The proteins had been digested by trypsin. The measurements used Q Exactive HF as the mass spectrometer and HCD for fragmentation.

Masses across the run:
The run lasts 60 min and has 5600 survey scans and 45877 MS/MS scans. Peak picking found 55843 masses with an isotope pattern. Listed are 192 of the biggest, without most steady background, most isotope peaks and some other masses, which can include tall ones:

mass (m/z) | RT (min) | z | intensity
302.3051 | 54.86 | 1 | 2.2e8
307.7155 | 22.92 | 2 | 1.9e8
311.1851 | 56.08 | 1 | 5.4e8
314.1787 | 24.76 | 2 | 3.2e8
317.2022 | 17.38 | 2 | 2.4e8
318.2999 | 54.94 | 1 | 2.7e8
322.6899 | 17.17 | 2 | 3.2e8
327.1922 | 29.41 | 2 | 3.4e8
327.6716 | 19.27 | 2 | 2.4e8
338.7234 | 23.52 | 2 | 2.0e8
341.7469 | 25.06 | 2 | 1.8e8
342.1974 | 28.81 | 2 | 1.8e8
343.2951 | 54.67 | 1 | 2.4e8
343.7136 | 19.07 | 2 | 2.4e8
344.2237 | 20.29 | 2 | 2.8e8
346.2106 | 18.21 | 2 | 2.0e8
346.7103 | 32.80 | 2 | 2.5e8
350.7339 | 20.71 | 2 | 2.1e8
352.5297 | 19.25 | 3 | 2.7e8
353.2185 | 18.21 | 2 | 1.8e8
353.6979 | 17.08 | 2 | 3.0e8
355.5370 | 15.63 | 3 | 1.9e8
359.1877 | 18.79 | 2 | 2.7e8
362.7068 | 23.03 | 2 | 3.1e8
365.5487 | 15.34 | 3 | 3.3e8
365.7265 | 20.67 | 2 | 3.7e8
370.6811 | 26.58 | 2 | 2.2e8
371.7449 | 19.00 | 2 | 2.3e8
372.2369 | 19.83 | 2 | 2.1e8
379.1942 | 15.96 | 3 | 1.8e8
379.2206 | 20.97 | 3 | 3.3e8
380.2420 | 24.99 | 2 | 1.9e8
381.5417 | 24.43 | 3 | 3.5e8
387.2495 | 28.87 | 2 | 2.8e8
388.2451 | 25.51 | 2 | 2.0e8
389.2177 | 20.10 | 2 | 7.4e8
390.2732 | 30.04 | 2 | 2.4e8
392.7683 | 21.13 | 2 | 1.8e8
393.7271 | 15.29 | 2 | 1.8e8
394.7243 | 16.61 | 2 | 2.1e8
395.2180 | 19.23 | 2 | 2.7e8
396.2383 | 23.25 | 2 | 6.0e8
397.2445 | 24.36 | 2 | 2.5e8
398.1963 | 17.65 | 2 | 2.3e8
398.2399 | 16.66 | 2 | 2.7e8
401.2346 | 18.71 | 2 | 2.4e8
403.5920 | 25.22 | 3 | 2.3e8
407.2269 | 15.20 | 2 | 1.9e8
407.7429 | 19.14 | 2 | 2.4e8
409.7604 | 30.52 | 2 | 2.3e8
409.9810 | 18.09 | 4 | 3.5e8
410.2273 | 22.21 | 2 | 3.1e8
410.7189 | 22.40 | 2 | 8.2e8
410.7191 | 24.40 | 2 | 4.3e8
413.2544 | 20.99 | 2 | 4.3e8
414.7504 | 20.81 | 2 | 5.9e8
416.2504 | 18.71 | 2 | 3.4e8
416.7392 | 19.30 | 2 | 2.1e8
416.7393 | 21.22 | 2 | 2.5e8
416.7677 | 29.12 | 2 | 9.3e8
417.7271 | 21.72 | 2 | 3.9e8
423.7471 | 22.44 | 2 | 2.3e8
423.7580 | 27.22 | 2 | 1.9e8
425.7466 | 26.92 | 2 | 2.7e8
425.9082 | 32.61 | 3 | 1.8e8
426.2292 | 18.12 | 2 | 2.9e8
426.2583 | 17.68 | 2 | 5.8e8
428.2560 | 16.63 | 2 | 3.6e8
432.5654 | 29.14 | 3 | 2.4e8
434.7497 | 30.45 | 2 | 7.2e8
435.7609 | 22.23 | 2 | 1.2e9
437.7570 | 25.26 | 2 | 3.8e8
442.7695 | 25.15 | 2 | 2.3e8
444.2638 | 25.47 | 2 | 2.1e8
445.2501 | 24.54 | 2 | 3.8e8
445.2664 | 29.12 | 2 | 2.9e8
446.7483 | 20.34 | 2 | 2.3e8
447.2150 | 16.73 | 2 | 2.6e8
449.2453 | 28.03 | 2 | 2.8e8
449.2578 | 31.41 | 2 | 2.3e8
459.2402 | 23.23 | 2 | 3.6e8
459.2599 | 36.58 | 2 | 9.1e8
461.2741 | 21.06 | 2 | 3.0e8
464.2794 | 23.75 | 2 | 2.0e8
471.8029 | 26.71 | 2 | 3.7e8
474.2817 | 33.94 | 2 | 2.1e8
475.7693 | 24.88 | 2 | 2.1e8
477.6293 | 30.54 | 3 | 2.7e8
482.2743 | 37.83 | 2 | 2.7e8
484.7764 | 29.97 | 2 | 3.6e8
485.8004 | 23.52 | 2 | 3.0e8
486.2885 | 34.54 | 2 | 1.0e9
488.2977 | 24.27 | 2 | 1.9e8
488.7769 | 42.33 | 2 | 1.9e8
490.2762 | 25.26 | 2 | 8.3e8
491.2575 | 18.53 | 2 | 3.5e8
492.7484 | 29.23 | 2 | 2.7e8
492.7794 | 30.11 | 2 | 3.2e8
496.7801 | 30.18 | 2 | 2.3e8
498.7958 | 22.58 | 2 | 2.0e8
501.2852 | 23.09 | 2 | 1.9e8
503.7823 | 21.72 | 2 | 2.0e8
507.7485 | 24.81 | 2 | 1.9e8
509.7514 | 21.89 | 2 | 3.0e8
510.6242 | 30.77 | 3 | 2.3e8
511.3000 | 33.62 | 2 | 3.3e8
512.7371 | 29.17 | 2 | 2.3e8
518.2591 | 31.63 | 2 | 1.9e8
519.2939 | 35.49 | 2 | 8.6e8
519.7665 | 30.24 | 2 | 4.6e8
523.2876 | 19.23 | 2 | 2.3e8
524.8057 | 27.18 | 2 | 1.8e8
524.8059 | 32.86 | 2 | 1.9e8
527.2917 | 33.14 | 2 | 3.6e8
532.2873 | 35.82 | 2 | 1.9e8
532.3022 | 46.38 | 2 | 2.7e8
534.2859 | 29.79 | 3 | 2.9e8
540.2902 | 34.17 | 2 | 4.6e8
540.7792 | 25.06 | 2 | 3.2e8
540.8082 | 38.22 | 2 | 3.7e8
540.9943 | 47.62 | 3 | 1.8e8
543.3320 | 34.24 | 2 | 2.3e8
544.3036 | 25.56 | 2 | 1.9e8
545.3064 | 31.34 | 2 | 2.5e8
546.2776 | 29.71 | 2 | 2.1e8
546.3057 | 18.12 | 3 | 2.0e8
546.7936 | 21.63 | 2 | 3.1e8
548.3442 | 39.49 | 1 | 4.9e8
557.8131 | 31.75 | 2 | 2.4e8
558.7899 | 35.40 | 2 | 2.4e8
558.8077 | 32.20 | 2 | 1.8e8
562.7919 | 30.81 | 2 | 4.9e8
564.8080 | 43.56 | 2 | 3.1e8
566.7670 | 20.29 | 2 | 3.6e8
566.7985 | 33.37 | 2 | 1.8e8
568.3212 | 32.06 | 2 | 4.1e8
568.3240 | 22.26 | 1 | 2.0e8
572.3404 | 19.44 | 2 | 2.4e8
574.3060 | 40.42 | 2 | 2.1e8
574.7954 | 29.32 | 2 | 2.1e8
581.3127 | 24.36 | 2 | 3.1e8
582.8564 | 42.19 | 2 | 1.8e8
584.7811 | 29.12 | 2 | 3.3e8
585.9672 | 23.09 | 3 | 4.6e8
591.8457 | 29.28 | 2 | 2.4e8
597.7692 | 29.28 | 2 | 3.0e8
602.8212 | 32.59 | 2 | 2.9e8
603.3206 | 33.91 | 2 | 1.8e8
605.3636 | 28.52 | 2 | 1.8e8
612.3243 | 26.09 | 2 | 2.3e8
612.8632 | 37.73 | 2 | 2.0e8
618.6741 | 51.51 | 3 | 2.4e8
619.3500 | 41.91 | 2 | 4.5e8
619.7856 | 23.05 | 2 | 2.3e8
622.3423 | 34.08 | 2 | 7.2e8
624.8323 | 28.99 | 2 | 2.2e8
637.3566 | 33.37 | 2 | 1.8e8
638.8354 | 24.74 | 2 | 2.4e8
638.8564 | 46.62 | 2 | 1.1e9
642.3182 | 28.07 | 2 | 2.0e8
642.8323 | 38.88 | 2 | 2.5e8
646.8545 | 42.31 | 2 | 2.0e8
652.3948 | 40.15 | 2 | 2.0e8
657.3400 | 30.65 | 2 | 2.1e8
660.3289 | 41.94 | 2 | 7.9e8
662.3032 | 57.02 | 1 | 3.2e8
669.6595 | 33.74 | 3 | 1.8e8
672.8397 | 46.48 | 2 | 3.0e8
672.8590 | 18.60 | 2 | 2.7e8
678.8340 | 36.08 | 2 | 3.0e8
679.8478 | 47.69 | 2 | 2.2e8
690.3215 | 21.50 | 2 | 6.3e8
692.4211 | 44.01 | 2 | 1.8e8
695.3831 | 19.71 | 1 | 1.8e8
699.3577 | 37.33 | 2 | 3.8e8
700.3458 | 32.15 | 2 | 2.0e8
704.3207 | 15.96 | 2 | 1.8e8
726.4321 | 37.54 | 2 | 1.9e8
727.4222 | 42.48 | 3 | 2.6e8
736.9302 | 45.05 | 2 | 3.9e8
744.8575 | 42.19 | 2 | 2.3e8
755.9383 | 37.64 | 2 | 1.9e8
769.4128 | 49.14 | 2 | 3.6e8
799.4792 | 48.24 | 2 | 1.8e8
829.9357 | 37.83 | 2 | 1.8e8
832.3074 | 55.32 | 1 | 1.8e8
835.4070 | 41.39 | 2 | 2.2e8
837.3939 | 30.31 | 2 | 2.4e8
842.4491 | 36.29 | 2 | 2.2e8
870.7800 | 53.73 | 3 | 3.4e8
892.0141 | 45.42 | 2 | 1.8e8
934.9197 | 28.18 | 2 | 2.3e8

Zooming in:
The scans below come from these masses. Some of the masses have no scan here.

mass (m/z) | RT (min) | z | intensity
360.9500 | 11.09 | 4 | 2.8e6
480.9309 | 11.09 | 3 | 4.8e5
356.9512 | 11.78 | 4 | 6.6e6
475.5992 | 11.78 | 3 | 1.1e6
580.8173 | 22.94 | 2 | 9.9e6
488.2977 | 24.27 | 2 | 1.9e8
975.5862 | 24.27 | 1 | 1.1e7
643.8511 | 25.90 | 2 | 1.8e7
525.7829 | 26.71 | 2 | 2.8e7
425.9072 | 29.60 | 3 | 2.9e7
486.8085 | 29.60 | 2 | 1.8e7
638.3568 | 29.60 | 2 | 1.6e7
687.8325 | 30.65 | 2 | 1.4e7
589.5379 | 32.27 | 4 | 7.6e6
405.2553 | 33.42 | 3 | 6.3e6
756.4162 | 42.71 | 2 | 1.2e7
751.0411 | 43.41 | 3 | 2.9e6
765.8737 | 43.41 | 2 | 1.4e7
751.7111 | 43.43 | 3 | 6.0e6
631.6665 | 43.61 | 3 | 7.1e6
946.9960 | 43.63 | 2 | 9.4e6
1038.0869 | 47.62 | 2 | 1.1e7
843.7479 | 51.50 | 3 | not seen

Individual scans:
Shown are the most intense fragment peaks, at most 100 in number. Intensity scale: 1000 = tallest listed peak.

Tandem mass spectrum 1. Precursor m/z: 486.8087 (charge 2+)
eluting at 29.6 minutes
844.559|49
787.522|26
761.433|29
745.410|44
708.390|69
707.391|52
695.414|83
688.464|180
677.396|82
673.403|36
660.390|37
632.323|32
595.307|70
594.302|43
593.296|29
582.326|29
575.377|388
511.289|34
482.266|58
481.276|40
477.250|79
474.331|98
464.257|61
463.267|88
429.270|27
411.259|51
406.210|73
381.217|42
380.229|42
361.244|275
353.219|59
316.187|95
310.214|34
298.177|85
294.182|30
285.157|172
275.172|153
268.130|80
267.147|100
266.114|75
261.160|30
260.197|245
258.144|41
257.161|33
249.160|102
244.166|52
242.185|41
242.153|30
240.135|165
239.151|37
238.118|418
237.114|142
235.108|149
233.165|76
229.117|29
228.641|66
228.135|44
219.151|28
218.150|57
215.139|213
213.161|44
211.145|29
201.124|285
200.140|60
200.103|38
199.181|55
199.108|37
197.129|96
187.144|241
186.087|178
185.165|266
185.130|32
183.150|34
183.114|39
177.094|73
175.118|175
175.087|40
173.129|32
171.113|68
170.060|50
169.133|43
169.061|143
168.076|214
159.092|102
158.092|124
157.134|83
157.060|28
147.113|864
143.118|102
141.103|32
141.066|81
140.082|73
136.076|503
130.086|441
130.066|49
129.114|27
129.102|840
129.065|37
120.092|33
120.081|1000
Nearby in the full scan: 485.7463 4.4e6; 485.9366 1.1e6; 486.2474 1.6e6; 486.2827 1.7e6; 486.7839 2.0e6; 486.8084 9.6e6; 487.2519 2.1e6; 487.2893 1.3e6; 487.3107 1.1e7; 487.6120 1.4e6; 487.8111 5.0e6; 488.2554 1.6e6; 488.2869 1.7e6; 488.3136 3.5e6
Marked peaks:
mz,ion
129.10,y1-18
130.09,y1-17
147.11,y1
158.09,a2
168.08,b2-18
169.06,b2-17
186.09,b2
242.19,y2-18
257.16,a3
260.20,y2
267.15,b3-18
268.13,b3-17
285.16,b3
298.18,int(TIT-18)
316.19,int(TIT)
361.24,y3
380.23,b4-18
381.22,b4-17
429.27,int(ITIT)
474.33,y4
481.28,b5-18
482.27,b5-17
575.38,y5
688.46,y6
695.41,b7-18
787.52,y7
844.56,y8
Likeliest peptide: QGVITITLK
Match confidence: 0.99
Other contenders: nothing close

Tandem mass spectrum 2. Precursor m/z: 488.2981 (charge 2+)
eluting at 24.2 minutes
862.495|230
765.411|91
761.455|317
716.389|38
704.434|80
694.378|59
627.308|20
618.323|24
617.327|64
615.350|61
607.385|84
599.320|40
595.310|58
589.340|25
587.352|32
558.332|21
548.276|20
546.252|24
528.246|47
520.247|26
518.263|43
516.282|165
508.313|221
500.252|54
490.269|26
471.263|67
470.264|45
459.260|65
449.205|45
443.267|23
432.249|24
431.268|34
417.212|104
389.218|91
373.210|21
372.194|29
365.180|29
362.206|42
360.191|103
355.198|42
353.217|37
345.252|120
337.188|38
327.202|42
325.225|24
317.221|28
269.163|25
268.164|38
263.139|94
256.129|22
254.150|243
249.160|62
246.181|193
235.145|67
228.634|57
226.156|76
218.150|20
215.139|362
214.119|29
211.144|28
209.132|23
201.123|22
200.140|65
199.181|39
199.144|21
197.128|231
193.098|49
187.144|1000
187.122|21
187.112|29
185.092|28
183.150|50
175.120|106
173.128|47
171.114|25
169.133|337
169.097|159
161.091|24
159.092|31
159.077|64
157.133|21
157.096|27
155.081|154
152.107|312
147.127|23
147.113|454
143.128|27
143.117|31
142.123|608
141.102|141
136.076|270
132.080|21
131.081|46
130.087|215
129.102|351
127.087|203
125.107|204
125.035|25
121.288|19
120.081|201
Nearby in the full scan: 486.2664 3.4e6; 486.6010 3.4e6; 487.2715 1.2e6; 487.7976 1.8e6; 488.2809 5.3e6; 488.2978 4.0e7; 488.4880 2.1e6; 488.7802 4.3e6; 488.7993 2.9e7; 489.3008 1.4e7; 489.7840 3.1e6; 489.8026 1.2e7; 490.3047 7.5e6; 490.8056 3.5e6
Marked peaks:
mz,ion
127.09,int(GP-28)
129.10,y1-18
130.09,y1-17
131.08,int(TG-28)
136.08,immonium Y
147.11,y1
155.08,int(GP)
159.08,int(TG)
187.14,a2
197.13,b2-18
199.14,int(VV)
215.14,b2
235.15,int(VY-28)
246.18,y2
254.15,b3-18
256.13,int(TGP)
263.14,int(VY)
345.25,y3
355.20,int(TGPV)
360.19,int(PVY)
362.21,int(VYV)
417.21,int(GPVY)
459.26,int(PVYV)
508.31,y4
558.33,int(PVYVV)
607.39,y5
704.43,y6
761.46,y7
862.50,y8
Likeliest peptide: LTGPVYVVK
Match confidence: 0.99
Other contenders: nothing close

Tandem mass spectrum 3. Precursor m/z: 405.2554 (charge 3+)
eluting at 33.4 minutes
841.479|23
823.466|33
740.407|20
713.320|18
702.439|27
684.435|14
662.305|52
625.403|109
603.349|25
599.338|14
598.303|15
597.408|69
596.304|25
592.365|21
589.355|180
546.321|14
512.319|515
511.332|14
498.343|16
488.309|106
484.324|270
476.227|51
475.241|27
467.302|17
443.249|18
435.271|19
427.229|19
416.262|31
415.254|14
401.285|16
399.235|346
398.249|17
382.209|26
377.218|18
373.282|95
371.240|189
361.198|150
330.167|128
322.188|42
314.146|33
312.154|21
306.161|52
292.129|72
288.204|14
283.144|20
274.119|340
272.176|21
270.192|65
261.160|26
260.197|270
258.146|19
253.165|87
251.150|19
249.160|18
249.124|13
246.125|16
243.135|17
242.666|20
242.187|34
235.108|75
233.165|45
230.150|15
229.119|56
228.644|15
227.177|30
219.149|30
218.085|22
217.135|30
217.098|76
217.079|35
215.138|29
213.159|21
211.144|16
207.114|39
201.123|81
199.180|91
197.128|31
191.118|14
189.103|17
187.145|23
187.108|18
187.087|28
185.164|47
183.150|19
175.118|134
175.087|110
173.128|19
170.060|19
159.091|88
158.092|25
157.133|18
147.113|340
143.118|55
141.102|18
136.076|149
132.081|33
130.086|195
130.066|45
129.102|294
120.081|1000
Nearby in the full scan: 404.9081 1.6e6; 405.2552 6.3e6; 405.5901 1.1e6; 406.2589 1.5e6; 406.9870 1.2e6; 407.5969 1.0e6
Marked peaks:
mz,ion
129.10,y1-18
130.09,y1-17
147.11,y1
187.15,y3^2+
191.12,b3-18^2+
242.19,y2-18
253.17,b2-17
260.20,y2
270.19,b2
312.15,int(LTD-18)
330.17,int(LTD)
371.24,a3
373.28,y3
382.21,b3-17
399.24,b3
443.25,int(ILTD)
484.32,a4
488.31,y4
512.32,b4
589.36,y5
597.41,a5
625.40,b5
684.44,y6-18
702.44,y6
823.47,b7-18
841.48,b7
Likeliest peptide: IREILTDILK
Match confidence: 0.99
Other contenders: nothing close

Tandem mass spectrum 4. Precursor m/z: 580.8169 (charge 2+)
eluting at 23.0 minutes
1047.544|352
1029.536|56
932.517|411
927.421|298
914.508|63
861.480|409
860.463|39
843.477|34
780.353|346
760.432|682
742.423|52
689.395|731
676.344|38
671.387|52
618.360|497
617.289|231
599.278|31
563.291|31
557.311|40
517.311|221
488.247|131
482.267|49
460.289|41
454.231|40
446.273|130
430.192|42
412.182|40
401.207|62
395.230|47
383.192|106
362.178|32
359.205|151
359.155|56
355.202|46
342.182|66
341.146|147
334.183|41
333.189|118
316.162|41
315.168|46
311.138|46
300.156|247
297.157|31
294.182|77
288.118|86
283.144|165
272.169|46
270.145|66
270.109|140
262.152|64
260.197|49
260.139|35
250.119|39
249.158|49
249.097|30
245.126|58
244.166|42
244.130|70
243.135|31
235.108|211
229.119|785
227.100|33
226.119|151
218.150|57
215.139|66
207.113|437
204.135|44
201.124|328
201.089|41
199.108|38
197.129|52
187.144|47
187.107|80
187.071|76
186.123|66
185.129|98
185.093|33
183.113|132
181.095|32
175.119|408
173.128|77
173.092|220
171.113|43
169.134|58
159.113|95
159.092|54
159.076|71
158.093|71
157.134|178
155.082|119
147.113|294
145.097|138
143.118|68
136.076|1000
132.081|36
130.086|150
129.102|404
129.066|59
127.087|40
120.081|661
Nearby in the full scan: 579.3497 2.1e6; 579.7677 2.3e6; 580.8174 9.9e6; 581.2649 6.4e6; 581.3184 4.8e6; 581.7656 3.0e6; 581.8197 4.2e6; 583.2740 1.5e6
Marked peaks:
mz,ion
145.10,int(AT-28)
155.08,int(AT-18)
157.13,int(AL-28)
158.09,y1-17
159.08,int(AS)
173.09,int(AT)
175.12,y1
185.13,int(AL)
187.07,int(DA)
201.12,a2
226.12,int(ATA-18)
229.12,b2
244.13,int(ATA)
245.13,y2-17
262.15,y2
270.11,int(DAT-18)
288.12,int(DAT)
300.16,b3
315.17,int(ATAA)
316.16,y3-17
333.19,y3
359.16,int(DATA)
383.19,b4-18
401.21,b4
446.27,y4
454.23,b5-18
517.31,y5
618.36,y6
671.39,y7-18
689.40,y7
742.42,y8-18
760.43,y8
843.48,y9-18
861.48,y9
914.51,y10-18
932.52,y10
1029.54,y11-18
1047.54,y11
Likeliest peptide: IDATAATALASR
Match confidence: 0.99
Other contenders: nothing close

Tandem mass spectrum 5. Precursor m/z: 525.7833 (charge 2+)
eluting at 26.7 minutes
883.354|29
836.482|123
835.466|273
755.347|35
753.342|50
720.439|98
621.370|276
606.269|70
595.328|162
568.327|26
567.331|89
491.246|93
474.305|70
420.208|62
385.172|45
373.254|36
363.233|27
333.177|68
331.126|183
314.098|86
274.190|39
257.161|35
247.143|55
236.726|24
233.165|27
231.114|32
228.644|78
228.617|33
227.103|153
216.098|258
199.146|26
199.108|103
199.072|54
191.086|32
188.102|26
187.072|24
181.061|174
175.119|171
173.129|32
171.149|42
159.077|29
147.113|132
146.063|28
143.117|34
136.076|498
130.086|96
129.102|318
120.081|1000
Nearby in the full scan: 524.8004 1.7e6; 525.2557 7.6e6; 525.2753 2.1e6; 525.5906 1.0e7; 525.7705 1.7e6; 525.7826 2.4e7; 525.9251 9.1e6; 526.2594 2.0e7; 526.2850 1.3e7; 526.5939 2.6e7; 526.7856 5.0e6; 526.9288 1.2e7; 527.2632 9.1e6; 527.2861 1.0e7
Marked peaks:
mz,ion
120.08,immonium F
171.15,int(VV-28)
175.12,y1
188.10,a2
199.07,b2-17
199.15,int(VV)
216.10,b2
247.14,int(VF)
257.16,y2-17
274.19,y2
314.10,b3-17
331.13,b3
373.25,y3
474.31,y4
621.37,y5
720.44,y6
835.47,y7
Likeliest peptide: SQDVFTVVR
Match confidence: 0.99
Other contenders: nothing close
Looks chimeric with: KVFGYPEFDASGEK, charge 3, m/z 525.26; its peaks: y1 147.11, y3 333.18, y4 420.21, y5 491.25, y6 606.27, y7 753.34

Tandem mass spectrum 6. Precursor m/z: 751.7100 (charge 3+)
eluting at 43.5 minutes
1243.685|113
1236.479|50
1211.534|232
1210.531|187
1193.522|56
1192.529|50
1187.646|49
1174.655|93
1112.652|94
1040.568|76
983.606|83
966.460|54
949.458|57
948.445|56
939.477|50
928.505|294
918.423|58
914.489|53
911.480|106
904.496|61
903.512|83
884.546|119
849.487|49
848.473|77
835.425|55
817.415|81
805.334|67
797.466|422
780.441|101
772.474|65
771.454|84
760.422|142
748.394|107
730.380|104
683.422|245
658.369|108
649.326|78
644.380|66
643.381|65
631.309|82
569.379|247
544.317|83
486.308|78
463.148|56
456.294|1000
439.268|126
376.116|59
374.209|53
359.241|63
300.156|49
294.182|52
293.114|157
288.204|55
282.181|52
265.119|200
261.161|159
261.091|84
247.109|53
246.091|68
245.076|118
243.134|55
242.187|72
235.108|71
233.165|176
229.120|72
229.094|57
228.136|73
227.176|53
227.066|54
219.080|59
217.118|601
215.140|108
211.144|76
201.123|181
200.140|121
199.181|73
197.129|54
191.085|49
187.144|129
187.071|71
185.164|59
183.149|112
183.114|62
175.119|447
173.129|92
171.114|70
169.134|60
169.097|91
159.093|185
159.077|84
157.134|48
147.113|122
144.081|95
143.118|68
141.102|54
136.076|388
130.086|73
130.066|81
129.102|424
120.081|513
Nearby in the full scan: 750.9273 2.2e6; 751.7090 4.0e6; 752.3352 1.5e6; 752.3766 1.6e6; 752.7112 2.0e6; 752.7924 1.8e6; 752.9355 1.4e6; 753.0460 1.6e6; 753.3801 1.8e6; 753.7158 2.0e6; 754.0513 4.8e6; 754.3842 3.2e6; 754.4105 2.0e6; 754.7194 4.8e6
Marked peaks:
mz,ion
136.08,immonium Y
175.12,y1
265.12,a2
282.18,int(LPA)
288.20,y2
293.11,b2
359.24,y3
376.12,int(MED)
439.27,y4-17
456.29,y4
463.15,int(SMED)
569.38,y5
631.31,b5-18
649.33,b5
683.42,y6
730.38,b6-18
748.39,b6
780.44,y7-17
797.47,y7
817.42,b7-18
835.43,b7
911.48,y8-17
928.51,y8
948.45,b8-18
966.46,b8
1192.53,b10-18
1210.53,b10
1211.53,b10 13C
Likeliest peptide: EYLKDVSMEDIMNNLPALR isolated at M+2
Match confidence: 0.99
Other contenders: nothing close

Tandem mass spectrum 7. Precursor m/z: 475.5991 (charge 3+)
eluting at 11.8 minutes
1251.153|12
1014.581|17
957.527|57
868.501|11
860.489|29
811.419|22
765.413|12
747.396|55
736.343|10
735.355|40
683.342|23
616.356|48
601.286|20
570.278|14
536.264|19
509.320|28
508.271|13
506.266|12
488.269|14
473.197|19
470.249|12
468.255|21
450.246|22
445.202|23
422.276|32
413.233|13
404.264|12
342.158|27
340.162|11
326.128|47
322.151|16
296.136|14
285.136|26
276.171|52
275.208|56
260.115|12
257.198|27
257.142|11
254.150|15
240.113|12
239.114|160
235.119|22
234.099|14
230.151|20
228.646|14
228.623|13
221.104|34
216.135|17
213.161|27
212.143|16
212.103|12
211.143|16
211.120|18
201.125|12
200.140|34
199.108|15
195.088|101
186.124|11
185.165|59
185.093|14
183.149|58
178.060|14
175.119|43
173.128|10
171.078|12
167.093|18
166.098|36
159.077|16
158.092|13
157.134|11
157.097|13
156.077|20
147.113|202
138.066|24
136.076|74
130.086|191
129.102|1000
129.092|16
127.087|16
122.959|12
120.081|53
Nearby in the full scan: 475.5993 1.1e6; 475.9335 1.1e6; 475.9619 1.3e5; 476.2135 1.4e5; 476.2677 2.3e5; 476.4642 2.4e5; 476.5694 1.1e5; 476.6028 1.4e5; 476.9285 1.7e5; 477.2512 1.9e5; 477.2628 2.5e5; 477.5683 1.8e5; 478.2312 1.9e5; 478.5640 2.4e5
Marked peaks:
mz,ion
120.08,immonium F
129.10,y1-18
130.09,y1-17
147.11,y1
211.12,a2
221.10,b2-18
239.11,b2
257.20,y2-18
275.21,y2
322.15,b3-18
326.13,int(MGH)
340.16,b3
342.16,int(GHF)
404.26,y3-18
422.28,y3
450.25,b4-18
468.26,b4
470.25,int(GHFK)
473.20,int(MGHF)
536.26,int(PLMGH)
616.36,y5
747.40,y6
957.53,y8
Likeliest peptide: HTTKPLMGHFKK
Match confidence: 0.99
Other contenders: nothing close

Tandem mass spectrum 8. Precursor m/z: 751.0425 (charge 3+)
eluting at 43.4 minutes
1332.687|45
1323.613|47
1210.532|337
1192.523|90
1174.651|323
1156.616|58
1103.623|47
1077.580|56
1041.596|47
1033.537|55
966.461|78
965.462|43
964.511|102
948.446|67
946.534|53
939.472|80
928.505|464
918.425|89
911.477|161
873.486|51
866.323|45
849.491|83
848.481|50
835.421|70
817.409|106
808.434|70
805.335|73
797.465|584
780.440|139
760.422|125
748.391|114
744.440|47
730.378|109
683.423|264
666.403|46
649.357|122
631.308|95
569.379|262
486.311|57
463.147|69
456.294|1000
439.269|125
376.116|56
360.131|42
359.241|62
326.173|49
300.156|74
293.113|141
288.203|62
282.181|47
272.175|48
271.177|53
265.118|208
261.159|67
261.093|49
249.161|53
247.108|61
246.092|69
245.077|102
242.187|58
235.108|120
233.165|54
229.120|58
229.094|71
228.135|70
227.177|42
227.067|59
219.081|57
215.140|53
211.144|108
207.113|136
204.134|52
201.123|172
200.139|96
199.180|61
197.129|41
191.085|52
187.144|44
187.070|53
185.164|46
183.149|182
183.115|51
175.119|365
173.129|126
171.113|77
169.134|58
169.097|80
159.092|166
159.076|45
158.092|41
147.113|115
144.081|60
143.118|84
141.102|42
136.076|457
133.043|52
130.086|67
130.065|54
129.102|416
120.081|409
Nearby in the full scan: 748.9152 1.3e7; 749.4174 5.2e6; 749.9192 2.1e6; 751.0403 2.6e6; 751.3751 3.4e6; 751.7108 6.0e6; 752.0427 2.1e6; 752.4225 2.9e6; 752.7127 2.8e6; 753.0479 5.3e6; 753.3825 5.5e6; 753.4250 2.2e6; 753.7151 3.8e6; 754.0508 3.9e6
Marked peaks:
mz,ion
136.08,immonium Y
141.10,int(PA-28)
158.09,y1-17
169.10,int(PA)
175.12,y1
183.15,int(LP-28)
191.09,int(SM-28)
200.14,int(NL-28)
201.12,int(DI-28)
211.14,int(LP)
219.08,int(SM)
227.07,int(ED-18)
228.14,int(NL)
229.09,int(NN)
229.12,int(DI)
242.19,int(LK)
245.08,int(ED)
246.09,int(MN)
261.09,int(ME)
265.12,a2
271.18,y2-17
282.18,int(LPA)
288.20,y2
293.11,b2
359.24,y3
376.12,int(MED)
439.27,y4-17
456.29,y4
463.15,int(SMED)
569.38,y5
631.31,b5-18
683.42,y6
730.38,b6-18
748.39,b6
780.44,y7-17
797.47,y7
817.41,b7-18
835.42,b7
911.48,y8-17
928.51,y8
948.45,b8-18
966.46,b8
1041.60,y9
1156.62,y10
1192.52,b10-18
1210.53,b10
1323.61,b11
Likeliest peptide: EYLKDVSMEDIMNNLPALR
Match confidence: 0.99
Other contenders: nothing close

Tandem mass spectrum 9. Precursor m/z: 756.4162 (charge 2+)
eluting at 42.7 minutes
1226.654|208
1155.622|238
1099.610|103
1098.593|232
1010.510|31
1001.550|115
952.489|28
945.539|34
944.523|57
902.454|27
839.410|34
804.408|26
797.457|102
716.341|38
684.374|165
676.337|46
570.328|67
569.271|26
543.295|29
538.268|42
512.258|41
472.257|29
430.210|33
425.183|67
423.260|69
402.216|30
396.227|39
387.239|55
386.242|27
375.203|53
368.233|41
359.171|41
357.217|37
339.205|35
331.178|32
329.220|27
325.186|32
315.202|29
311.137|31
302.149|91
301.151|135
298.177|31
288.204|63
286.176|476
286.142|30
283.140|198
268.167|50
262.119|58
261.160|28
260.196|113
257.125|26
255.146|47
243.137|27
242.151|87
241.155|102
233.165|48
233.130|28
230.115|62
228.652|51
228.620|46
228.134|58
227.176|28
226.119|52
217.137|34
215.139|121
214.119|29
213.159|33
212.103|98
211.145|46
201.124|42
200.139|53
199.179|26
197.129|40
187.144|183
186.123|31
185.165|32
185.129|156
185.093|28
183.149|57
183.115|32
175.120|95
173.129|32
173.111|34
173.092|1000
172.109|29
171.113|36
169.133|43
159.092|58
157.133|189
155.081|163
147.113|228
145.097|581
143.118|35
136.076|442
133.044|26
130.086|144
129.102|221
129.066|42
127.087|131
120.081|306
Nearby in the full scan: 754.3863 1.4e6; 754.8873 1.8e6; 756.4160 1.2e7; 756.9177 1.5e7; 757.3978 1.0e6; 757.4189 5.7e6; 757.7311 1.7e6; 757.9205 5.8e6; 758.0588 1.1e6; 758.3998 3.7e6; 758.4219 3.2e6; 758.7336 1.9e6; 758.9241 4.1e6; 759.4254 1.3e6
Marked peaks:
mz,ion
120.08,immonium F
129.07,int(AG)
129.10,y1-18
130.09,y1-17
136.08,immonium Y
145.10,a2
147.11,y1
155.08,b2-18
157.13,int(AI-28)
173.09,b2
185.13,int(AI)
200.14,int(IN-28)
212.10,int(GPG)
226.12,int(AGP)
228.13,int(IN)
233.17,int(FI-28)
242.15,int(IAG)
260.20,y2
261.16,int(FI)
262.12,int(NF)
268.17,b3-18
283.14,int(AGPG)
286.18,b3
302.15,int(PGF)
311.14,int(FY)
329.22,a4
339.21,b4-18
357.22,b4
359.17,int(GPGF)
375.20,int(FIN)
396.23,b5-18
423.26,y3
425.18,int(NFY)
538.27,int(INFY)
570.33,y4
684.37,y5
797.46,y6
944.52,y7
1001.55,y8
1098.59,y9
1155.62,y10
1226.65,y11
Likeliest peptide: TAIAGPGFINFYLK
Match confidence: 0.99
Other contenders: nothing close

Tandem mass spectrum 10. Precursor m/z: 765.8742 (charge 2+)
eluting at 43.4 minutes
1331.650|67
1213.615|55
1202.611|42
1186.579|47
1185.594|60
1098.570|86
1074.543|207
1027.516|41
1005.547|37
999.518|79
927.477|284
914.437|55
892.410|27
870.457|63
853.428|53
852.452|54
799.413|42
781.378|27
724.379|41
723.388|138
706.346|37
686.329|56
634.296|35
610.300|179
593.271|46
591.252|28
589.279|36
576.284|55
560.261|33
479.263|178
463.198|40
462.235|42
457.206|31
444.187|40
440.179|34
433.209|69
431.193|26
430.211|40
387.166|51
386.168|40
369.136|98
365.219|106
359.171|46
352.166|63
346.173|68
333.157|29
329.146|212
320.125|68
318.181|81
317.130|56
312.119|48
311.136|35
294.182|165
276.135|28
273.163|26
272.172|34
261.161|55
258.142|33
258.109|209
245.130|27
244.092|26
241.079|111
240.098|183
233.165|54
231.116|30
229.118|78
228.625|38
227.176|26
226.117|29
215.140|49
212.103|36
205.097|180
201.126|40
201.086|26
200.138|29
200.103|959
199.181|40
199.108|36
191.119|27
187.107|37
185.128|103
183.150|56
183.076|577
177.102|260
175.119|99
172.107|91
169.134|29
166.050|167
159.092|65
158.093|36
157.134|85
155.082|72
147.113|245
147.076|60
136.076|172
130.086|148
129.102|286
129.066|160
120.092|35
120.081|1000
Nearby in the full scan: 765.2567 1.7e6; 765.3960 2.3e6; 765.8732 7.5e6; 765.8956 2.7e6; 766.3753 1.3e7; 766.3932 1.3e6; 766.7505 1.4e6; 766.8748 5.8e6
Marked peaks:
mz,ion
120.08,immonium F
129.10,y1-18
130.09,y1-17
147.11,y1
172.11,a2
177.10,int(FG-28)
183.08,b2-17
200.10,b2
205.10,int(FG)
233.17,int(FL-28)
240.10,int(QE-18)
258.11,int(QE)
261.16,int(FL)
276.14,int(QF)
294.18,y2
311.14,b3-18
312.12,b3-17
317.13,int(MNA)
318.18,int(GFL)
329.15,b3
333.16,int(QFG)
352.17,int(FGF)
365.22,y3
386.17,int(QEQ)
430.21,int(LMNA)
440.18,b4-17
457.21,b4
462.24,y4-17
479.26,y4
593.27,y5-17
610.30,y5
723.39,y6
853.43,y7-17
870.46,y7
927.48,y8
1074.54,y9
1202.61,y10
1331.65,y11
Likeliest peptide: AQEQFGFLMNAFK
Match confidence: 0.99
Other contenders: nothing close

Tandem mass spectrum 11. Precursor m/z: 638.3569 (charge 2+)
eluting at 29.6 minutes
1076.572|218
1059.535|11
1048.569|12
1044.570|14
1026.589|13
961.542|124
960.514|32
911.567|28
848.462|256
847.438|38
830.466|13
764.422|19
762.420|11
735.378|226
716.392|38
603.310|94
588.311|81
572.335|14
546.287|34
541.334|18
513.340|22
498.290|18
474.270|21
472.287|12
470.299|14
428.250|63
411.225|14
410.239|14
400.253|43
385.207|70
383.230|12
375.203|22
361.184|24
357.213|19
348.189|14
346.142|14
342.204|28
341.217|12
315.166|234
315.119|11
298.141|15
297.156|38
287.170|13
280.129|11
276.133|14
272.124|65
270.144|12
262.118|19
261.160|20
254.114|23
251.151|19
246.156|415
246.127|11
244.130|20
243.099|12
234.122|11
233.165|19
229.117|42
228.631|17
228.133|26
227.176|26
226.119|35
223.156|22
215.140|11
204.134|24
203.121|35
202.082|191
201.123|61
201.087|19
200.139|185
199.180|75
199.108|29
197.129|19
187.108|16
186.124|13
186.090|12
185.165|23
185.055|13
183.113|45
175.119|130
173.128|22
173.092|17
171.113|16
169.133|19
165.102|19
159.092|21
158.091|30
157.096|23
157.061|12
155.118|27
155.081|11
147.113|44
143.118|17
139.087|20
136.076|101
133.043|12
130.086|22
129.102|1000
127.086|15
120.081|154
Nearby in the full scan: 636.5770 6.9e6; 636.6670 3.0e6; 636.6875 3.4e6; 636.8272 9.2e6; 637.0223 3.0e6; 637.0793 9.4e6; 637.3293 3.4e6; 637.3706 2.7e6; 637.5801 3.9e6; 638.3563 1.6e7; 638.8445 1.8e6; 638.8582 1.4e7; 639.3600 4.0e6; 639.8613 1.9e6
Marked peaks:
mz,ion
120.08,immonium F
158.09,y1-17
175.12,y1
183.11,b2-17
199.18,int(IL-28)
200.14,b2
201.12,int(DI-28)
227.18,int(IL)
228.13,int(NI)
229.12,int(DI)
233.17,int(LF-28)
234.12,int(FN-28)
244.13,int(KD)
246.16,y2
261.16,int(LF)
262.12,int(FN)
287.17,a3
297.16,b3-18
298.14,b3-17
315.17,b3
342.20,int(DIL)
357.21,int(KDI)
361.18,y3
375.20,int(LFN)
400.25,a4
410.24,b4-18
411.23,b4-17
428.25,b4
470.30,int(KDIL)
474.27,y4
513.34,a5
541.33,b5
588.31,y5
735.38,y6
848.46,y7
961.54,y8
1076.57,y9
Likeliest peptide: AKDILFNIDAR
Match confidence: 0.99
Other contenders: nothing close
Looks chimeric with: SNILMLGPTGSGK, charge 2, m/z 637.84; its peaks: y1 147.11, b2 202.08, y2 204.13, y4 348.19, y6 546.29, y7 603.31, y8 716.39, y9 847.44, y10 960.51

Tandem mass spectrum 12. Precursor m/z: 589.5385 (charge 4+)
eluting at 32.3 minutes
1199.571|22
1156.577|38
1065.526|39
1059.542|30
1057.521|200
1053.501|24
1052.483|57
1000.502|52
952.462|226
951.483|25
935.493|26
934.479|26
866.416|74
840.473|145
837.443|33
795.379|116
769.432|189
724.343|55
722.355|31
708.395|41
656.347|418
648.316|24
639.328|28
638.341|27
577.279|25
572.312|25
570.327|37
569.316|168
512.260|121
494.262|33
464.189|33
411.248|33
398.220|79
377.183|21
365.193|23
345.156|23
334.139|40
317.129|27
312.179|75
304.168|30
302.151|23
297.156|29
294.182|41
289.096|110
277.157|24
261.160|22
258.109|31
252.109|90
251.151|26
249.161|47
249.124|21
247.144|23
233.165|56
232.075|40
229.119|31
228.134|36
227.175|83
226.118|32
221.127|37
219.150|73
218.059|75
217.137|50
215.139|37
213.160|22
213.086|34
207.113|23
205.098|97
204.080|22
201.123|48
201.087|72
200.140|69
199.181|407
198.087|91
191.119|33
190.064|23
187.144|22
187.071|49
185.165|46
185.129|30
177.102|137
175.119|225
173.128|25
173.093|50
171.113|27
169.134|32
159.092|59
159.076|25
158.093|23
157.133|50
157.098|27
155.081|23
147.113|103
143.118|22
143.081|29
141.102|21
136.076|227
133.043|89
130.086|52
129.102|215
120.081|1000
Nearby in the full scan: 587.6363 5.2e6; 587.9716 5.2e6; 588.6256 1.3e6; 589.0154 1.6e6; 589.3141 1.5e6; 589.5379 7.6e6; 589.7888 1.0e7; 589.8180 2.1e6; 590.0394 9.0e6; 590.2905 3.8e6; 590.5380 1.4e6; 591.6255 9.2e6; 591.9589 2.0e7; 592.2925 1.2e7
Marked peaks:
mz,ion
120.08,immonium F
129.10,int(VG-28)
133.04,immonium C(cam)
143.08,int(AA)
157.10,int(VG)
157.13,int(AL-28)
158.09,y1-17
159.08,int(GT)
173.09,int(AE-28)
173.13,int(LS-28)
175.12,y1
177.10,int(GF-28)
185.13,int(AL)
187.07,int(DA)
190.06,int(GC(cam)-28)
201.09,int(AE)
201.12,int(LS)
204.08,int(C(cam)A-28)
205.10,int(GF)
213.09,int(PD)
218.06,int(GC(cam))
219.15,int(FV-28)
232.08,int(C(cam)A)
233.17,a2
247.14,int(FV)
251.15,int(LH)
252.11,int(HN)
258.11,int(DAA)
261.16,b2
289.10,int(GC(cam)A)
304.17,int(GFV)
312.18,y2
317.13,int(VGC(cam))
334.14,int(EGF)
365.19,int(LHN)
398.22,b3
411.25,y3
464.19,int(HNPD)
512.26,b4
569.32,y5
638.34,y6-18
639.33,y6-17
656.35,y6
724.34,b6
769.43,y7
795.38,b7
840.47,y8
866.42,b8
1000.50,y9
1052.48,b10
1057.52,y10
Likeliest peptide: FLHNPDAAEGFVGC(cam)ALSGTVHR
Match confidence: 0.99
Other contenders: nothing close

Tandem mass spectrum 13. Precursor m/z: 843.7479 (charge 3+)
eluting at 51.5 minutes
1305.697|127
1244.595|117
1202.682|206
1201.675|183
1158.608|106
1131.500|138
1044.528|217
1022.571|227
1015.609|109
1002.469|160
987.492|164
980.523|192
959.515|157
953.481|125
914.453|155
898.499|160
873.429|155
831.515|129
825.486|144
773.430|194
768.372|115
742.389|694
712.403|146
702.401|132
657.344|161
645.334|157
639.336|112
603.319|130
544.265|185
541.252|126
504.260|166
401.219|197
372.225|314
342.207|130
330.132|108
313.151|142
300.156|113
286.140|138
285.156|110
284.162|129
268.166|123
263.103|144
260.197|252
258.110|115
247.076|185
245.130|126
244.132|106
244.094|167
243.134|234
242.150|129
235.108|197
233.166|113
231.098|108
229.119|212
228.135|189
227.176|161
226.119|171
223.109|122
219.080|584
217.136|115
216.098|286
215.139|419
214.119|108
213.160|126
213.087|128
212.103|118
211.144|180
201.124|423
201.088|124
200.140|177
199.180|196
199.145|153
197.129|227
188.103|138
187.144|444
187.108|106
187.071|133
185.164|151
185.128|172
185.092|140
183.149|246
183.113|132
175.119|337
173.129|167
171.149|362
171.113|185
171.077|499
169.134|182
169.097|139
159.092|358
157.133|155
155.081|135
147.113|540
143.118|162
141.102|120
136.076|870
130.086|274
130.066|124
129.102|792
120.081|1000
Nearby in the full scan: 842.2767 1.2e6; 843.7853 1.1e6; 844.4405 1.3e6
Marked peaks:
mz,ion
120.08,immonium F
129.10,y1-18
130.09,y1-17
147.11,y1
159.09,immonium W
219.08,a2
247.08,b2
504.26,y4
603.32,y5
702.40,y6
773.43,y7
953.48,y16-18^2+
959.52,y8
Likeliest peptide: DMSGTLGFNEFKELWAVVNGWK isolated at M+1
Match confidence: 0.85
Other contenders: none of these 0.15

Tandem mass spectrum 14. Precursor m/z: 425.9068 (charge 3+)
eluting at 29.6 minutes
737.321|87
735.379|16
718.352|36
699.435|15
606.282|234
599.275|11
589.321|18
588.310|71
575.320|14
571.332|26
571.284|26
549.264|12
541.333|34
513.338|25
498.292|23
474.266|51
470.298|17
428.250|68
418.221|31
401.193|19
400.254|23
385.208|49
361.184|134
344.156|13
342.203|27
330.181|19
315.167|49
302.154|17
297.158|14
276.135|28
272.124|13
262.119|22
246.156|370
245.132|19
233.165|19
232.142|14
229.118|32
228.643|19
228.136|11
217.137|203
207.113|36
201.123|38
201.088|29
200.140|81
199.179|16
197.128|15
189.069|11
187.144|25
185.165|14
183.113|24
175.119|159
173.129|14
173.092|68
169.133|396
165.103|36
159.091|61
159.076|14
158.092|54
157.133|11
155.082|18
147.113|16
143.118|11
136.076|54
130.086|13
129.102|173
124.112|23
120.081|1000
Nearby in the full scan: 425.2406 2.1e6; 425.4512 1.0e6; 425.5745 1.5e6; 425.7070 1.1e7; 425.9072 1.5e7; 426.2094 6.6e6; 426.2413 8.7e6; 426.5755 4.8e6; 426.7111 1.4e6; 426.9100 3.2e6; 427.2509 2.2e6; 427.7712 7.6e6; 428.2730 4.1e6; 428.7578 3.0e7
The same neutral mass as scan 11, at another charge and at about the same time. The peaks in common include scan 11's b4, b5, y1, y2, y3, y4, y5 and y6.
Marked peaks:
mz,ion
120.08,immonium F
158.09,y1-17
175.12,y1
183.11,b2-17
200.14,b2
201.12,int(DI-28)
228.14,int(NI)
229.12,int(DI)
246.16,y2
262.12,int(FN)
297.16,b3-18
315.17,b3
342.20,int(DIL)
344.16,y3-17
361.18,y3
400.25,a4
428.25,b4
470.30,int(KDIL)
474.27,y4
513.34,a5
541.33,b5
571.28,y5-17
588.31,y5
718.35,y6-17
735.38,y6
Likeliest peptide: AKDILFNIDAR
Match confidence: 0.99
Other contenders: nothing close

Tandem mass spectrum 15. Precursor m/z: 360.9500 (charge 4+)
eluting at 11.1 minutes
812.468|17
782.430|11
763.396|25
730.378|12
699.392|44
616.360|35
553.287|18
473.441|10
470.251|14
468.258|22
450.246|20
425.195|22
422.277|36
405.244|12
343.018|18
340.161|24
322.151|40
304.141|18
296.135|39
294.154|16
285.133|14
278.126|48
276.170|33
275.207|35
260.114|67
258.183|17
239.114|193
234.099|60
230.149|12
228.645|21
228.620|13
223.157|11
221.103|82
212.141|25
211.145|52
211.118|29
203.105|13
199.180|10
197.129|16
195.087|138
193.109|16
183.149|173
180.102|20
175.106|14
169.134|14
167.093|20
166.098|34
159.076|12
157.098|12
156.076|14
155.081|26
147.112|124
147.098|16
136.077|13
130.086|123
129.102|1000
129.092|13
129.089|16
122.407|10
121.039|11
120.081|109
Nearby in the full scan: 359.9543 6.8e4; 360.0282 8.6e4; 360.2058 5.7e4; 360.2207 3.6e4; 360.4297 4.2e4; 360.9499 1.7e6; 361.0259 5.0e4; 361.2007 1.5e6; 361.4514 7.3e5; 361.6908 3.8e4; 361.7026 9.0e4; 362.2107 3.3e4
Compared with scan 7, the neutral mass is about 16.00 Da heavier. Recurring here: that scan's b2, b3, b4, y1, y2, y3 and y5. Moved by the same mass: scan 7's y6 to 763.40.
Marked peaks:
mz,ion
120.08,immonium F
129.10,y1-18
130.09,y1-17
147.11,y1
211.12,a2
221.10,b2-18
239.11,b2
258.18,y2-17
275.21,y2
322.15,b3-18
340.16,b3
405.24,y3-17
422.28,y3
450.25,b4-18
468.26,b4
470.25,int(GHFK)
616.36,y5
699.39,y6-64
763.40,y6
Likeliest peptide: HTTKPLM(ox)GHFKK
Match confidence: 0.98
Other contenders: nothing close

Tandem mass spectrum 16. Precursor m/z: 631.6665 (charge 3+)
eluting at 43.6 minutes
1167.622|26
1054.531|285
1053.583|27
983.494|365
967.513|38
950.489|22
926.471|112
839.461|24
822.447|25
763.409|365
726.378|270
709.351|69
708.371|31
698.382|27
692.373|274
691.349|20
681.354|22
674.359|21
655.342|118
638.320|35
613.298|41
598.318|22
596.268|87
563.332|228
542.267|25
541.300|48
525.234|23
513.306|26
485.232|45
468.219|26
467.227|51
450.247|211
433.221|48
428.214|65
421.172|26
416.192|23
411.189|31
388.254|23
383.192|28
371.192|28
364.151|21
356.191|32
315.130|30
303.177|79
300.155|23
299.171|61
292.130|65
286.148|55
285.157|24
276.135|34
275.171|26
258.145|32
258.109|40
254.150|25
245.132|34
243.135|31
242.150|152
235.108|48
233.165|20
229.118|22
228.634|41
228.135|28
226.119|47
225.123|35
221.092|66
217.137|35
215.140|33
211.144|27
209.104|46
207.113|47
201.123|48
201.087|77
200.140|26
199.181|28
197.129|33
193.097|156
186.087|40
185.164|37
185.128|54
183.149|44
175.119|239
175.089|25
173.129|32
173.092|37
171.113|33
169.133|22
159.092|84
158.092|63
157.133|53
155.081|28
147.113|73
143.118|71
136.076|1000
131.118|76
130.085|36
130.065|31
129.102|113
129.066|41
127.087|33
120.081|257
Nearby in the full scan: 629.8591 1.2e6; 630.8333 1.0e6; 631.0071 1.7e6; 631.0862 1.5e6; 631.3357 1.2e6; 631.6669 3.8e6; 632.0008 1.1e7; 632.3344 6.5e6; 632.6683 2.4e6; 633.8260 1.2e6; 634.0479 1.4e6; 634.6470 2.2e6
Marked peaks:
mz,ion
120.08,immonium F
129.07,int(AG)
136.08,immonium Y
143.12,int(GI-28)
157.13,int(AL-28)
158.09,y1-17
171.11,int(GI)
173.09,int(AE-28)
175.12,y1
185.13,int(AL)
186.09,int(NA)
193.10,int(GY-28)
200.14,int(IN-28)
201.09,int(AE)
207.11,int(YA-28)
215.14,int(EI-28)
221.09,int(GY)
225.12,b2-17
228.14,int(IN)
235.11,int(YA)
242.15,b2
243.14,int(EI)
258.11,int(QE)
276.14,int(FQ)
285.16,int(GIN)
286.15,y2-17
292.13,int(AGY)
299.17,int(INA)
300.16,int(EGI)
303.18,y2
315.13,int(QEG)
356.19,int(GINA)
364.15,int(YAE)
371.19,b3
411.19,b4-17
421.17,int(GYAE)
428.21,b4
433.22,y3-17
450.25,y3
513.31,a5
541.30,b5
563.33,y4
638.32,b6-17
655.34,b6
674.36,y5-18
692.37,y5
698.38,a7
708.37,b7-18
709.35,b7-17
726.38,b7
763.41,y6
839.46,b8
926.47,y7
950.49,b10-17
967.51,b10
983.49,y8
1054.53,y9
1167.62,y10
Likeliest peptide: IQEGINALAGYAEIFQR
Match confidence: 0.99
Other contenders: nothing close

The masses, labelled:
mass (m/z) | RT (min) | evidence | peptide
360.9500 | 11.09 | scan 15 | HTTKPLM(ox)GHFKK
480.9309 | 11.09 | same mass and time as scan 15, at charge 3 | HTTKPLM(ox)GHFKK
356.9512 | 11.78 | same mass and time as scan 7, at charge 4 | HTTKPLMGHFKK
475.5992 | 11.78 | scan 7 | HTTKPLMGHFKK
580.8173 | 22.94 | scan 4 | IDATAATALASR
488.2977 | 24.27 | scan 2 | LTGPVYVVK
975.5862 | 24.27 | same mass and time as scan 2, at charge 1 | LTGPVYVVK
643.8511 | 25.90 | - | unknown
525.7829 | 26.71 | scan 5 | SQDVFTVVR
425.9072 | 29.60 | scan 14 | AKDILFNIDAR
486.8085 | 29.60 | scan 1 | QGVITITLK
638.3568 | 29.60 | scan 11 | AKDILFNIDAR
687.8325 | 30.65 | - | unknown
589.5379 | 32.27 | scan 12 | FLHNPDAAEGFVGC(cam)ALSGTVHR
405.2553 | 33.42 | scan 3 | IREILTDILK
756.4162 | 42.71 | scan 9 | TAIAGPGFINFYLK
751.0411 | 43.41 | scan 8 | EYLKDVSMEDIMNNLPALR
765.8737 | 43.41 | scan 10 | AQEQFGFLMNAFK
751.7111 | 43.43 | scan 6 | EYLKDVSMEDIMNNLPALR isolated at M+2
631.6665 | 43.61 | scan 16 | IQEGINALAGYAEIFQR
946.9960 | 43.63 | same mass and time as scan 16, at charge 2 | IQEGINALAGYAEIFQR
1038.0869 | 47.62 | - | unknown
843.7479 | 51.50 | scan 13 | DMSGTLGFNEFKELWAVVNGWK isolated at M+1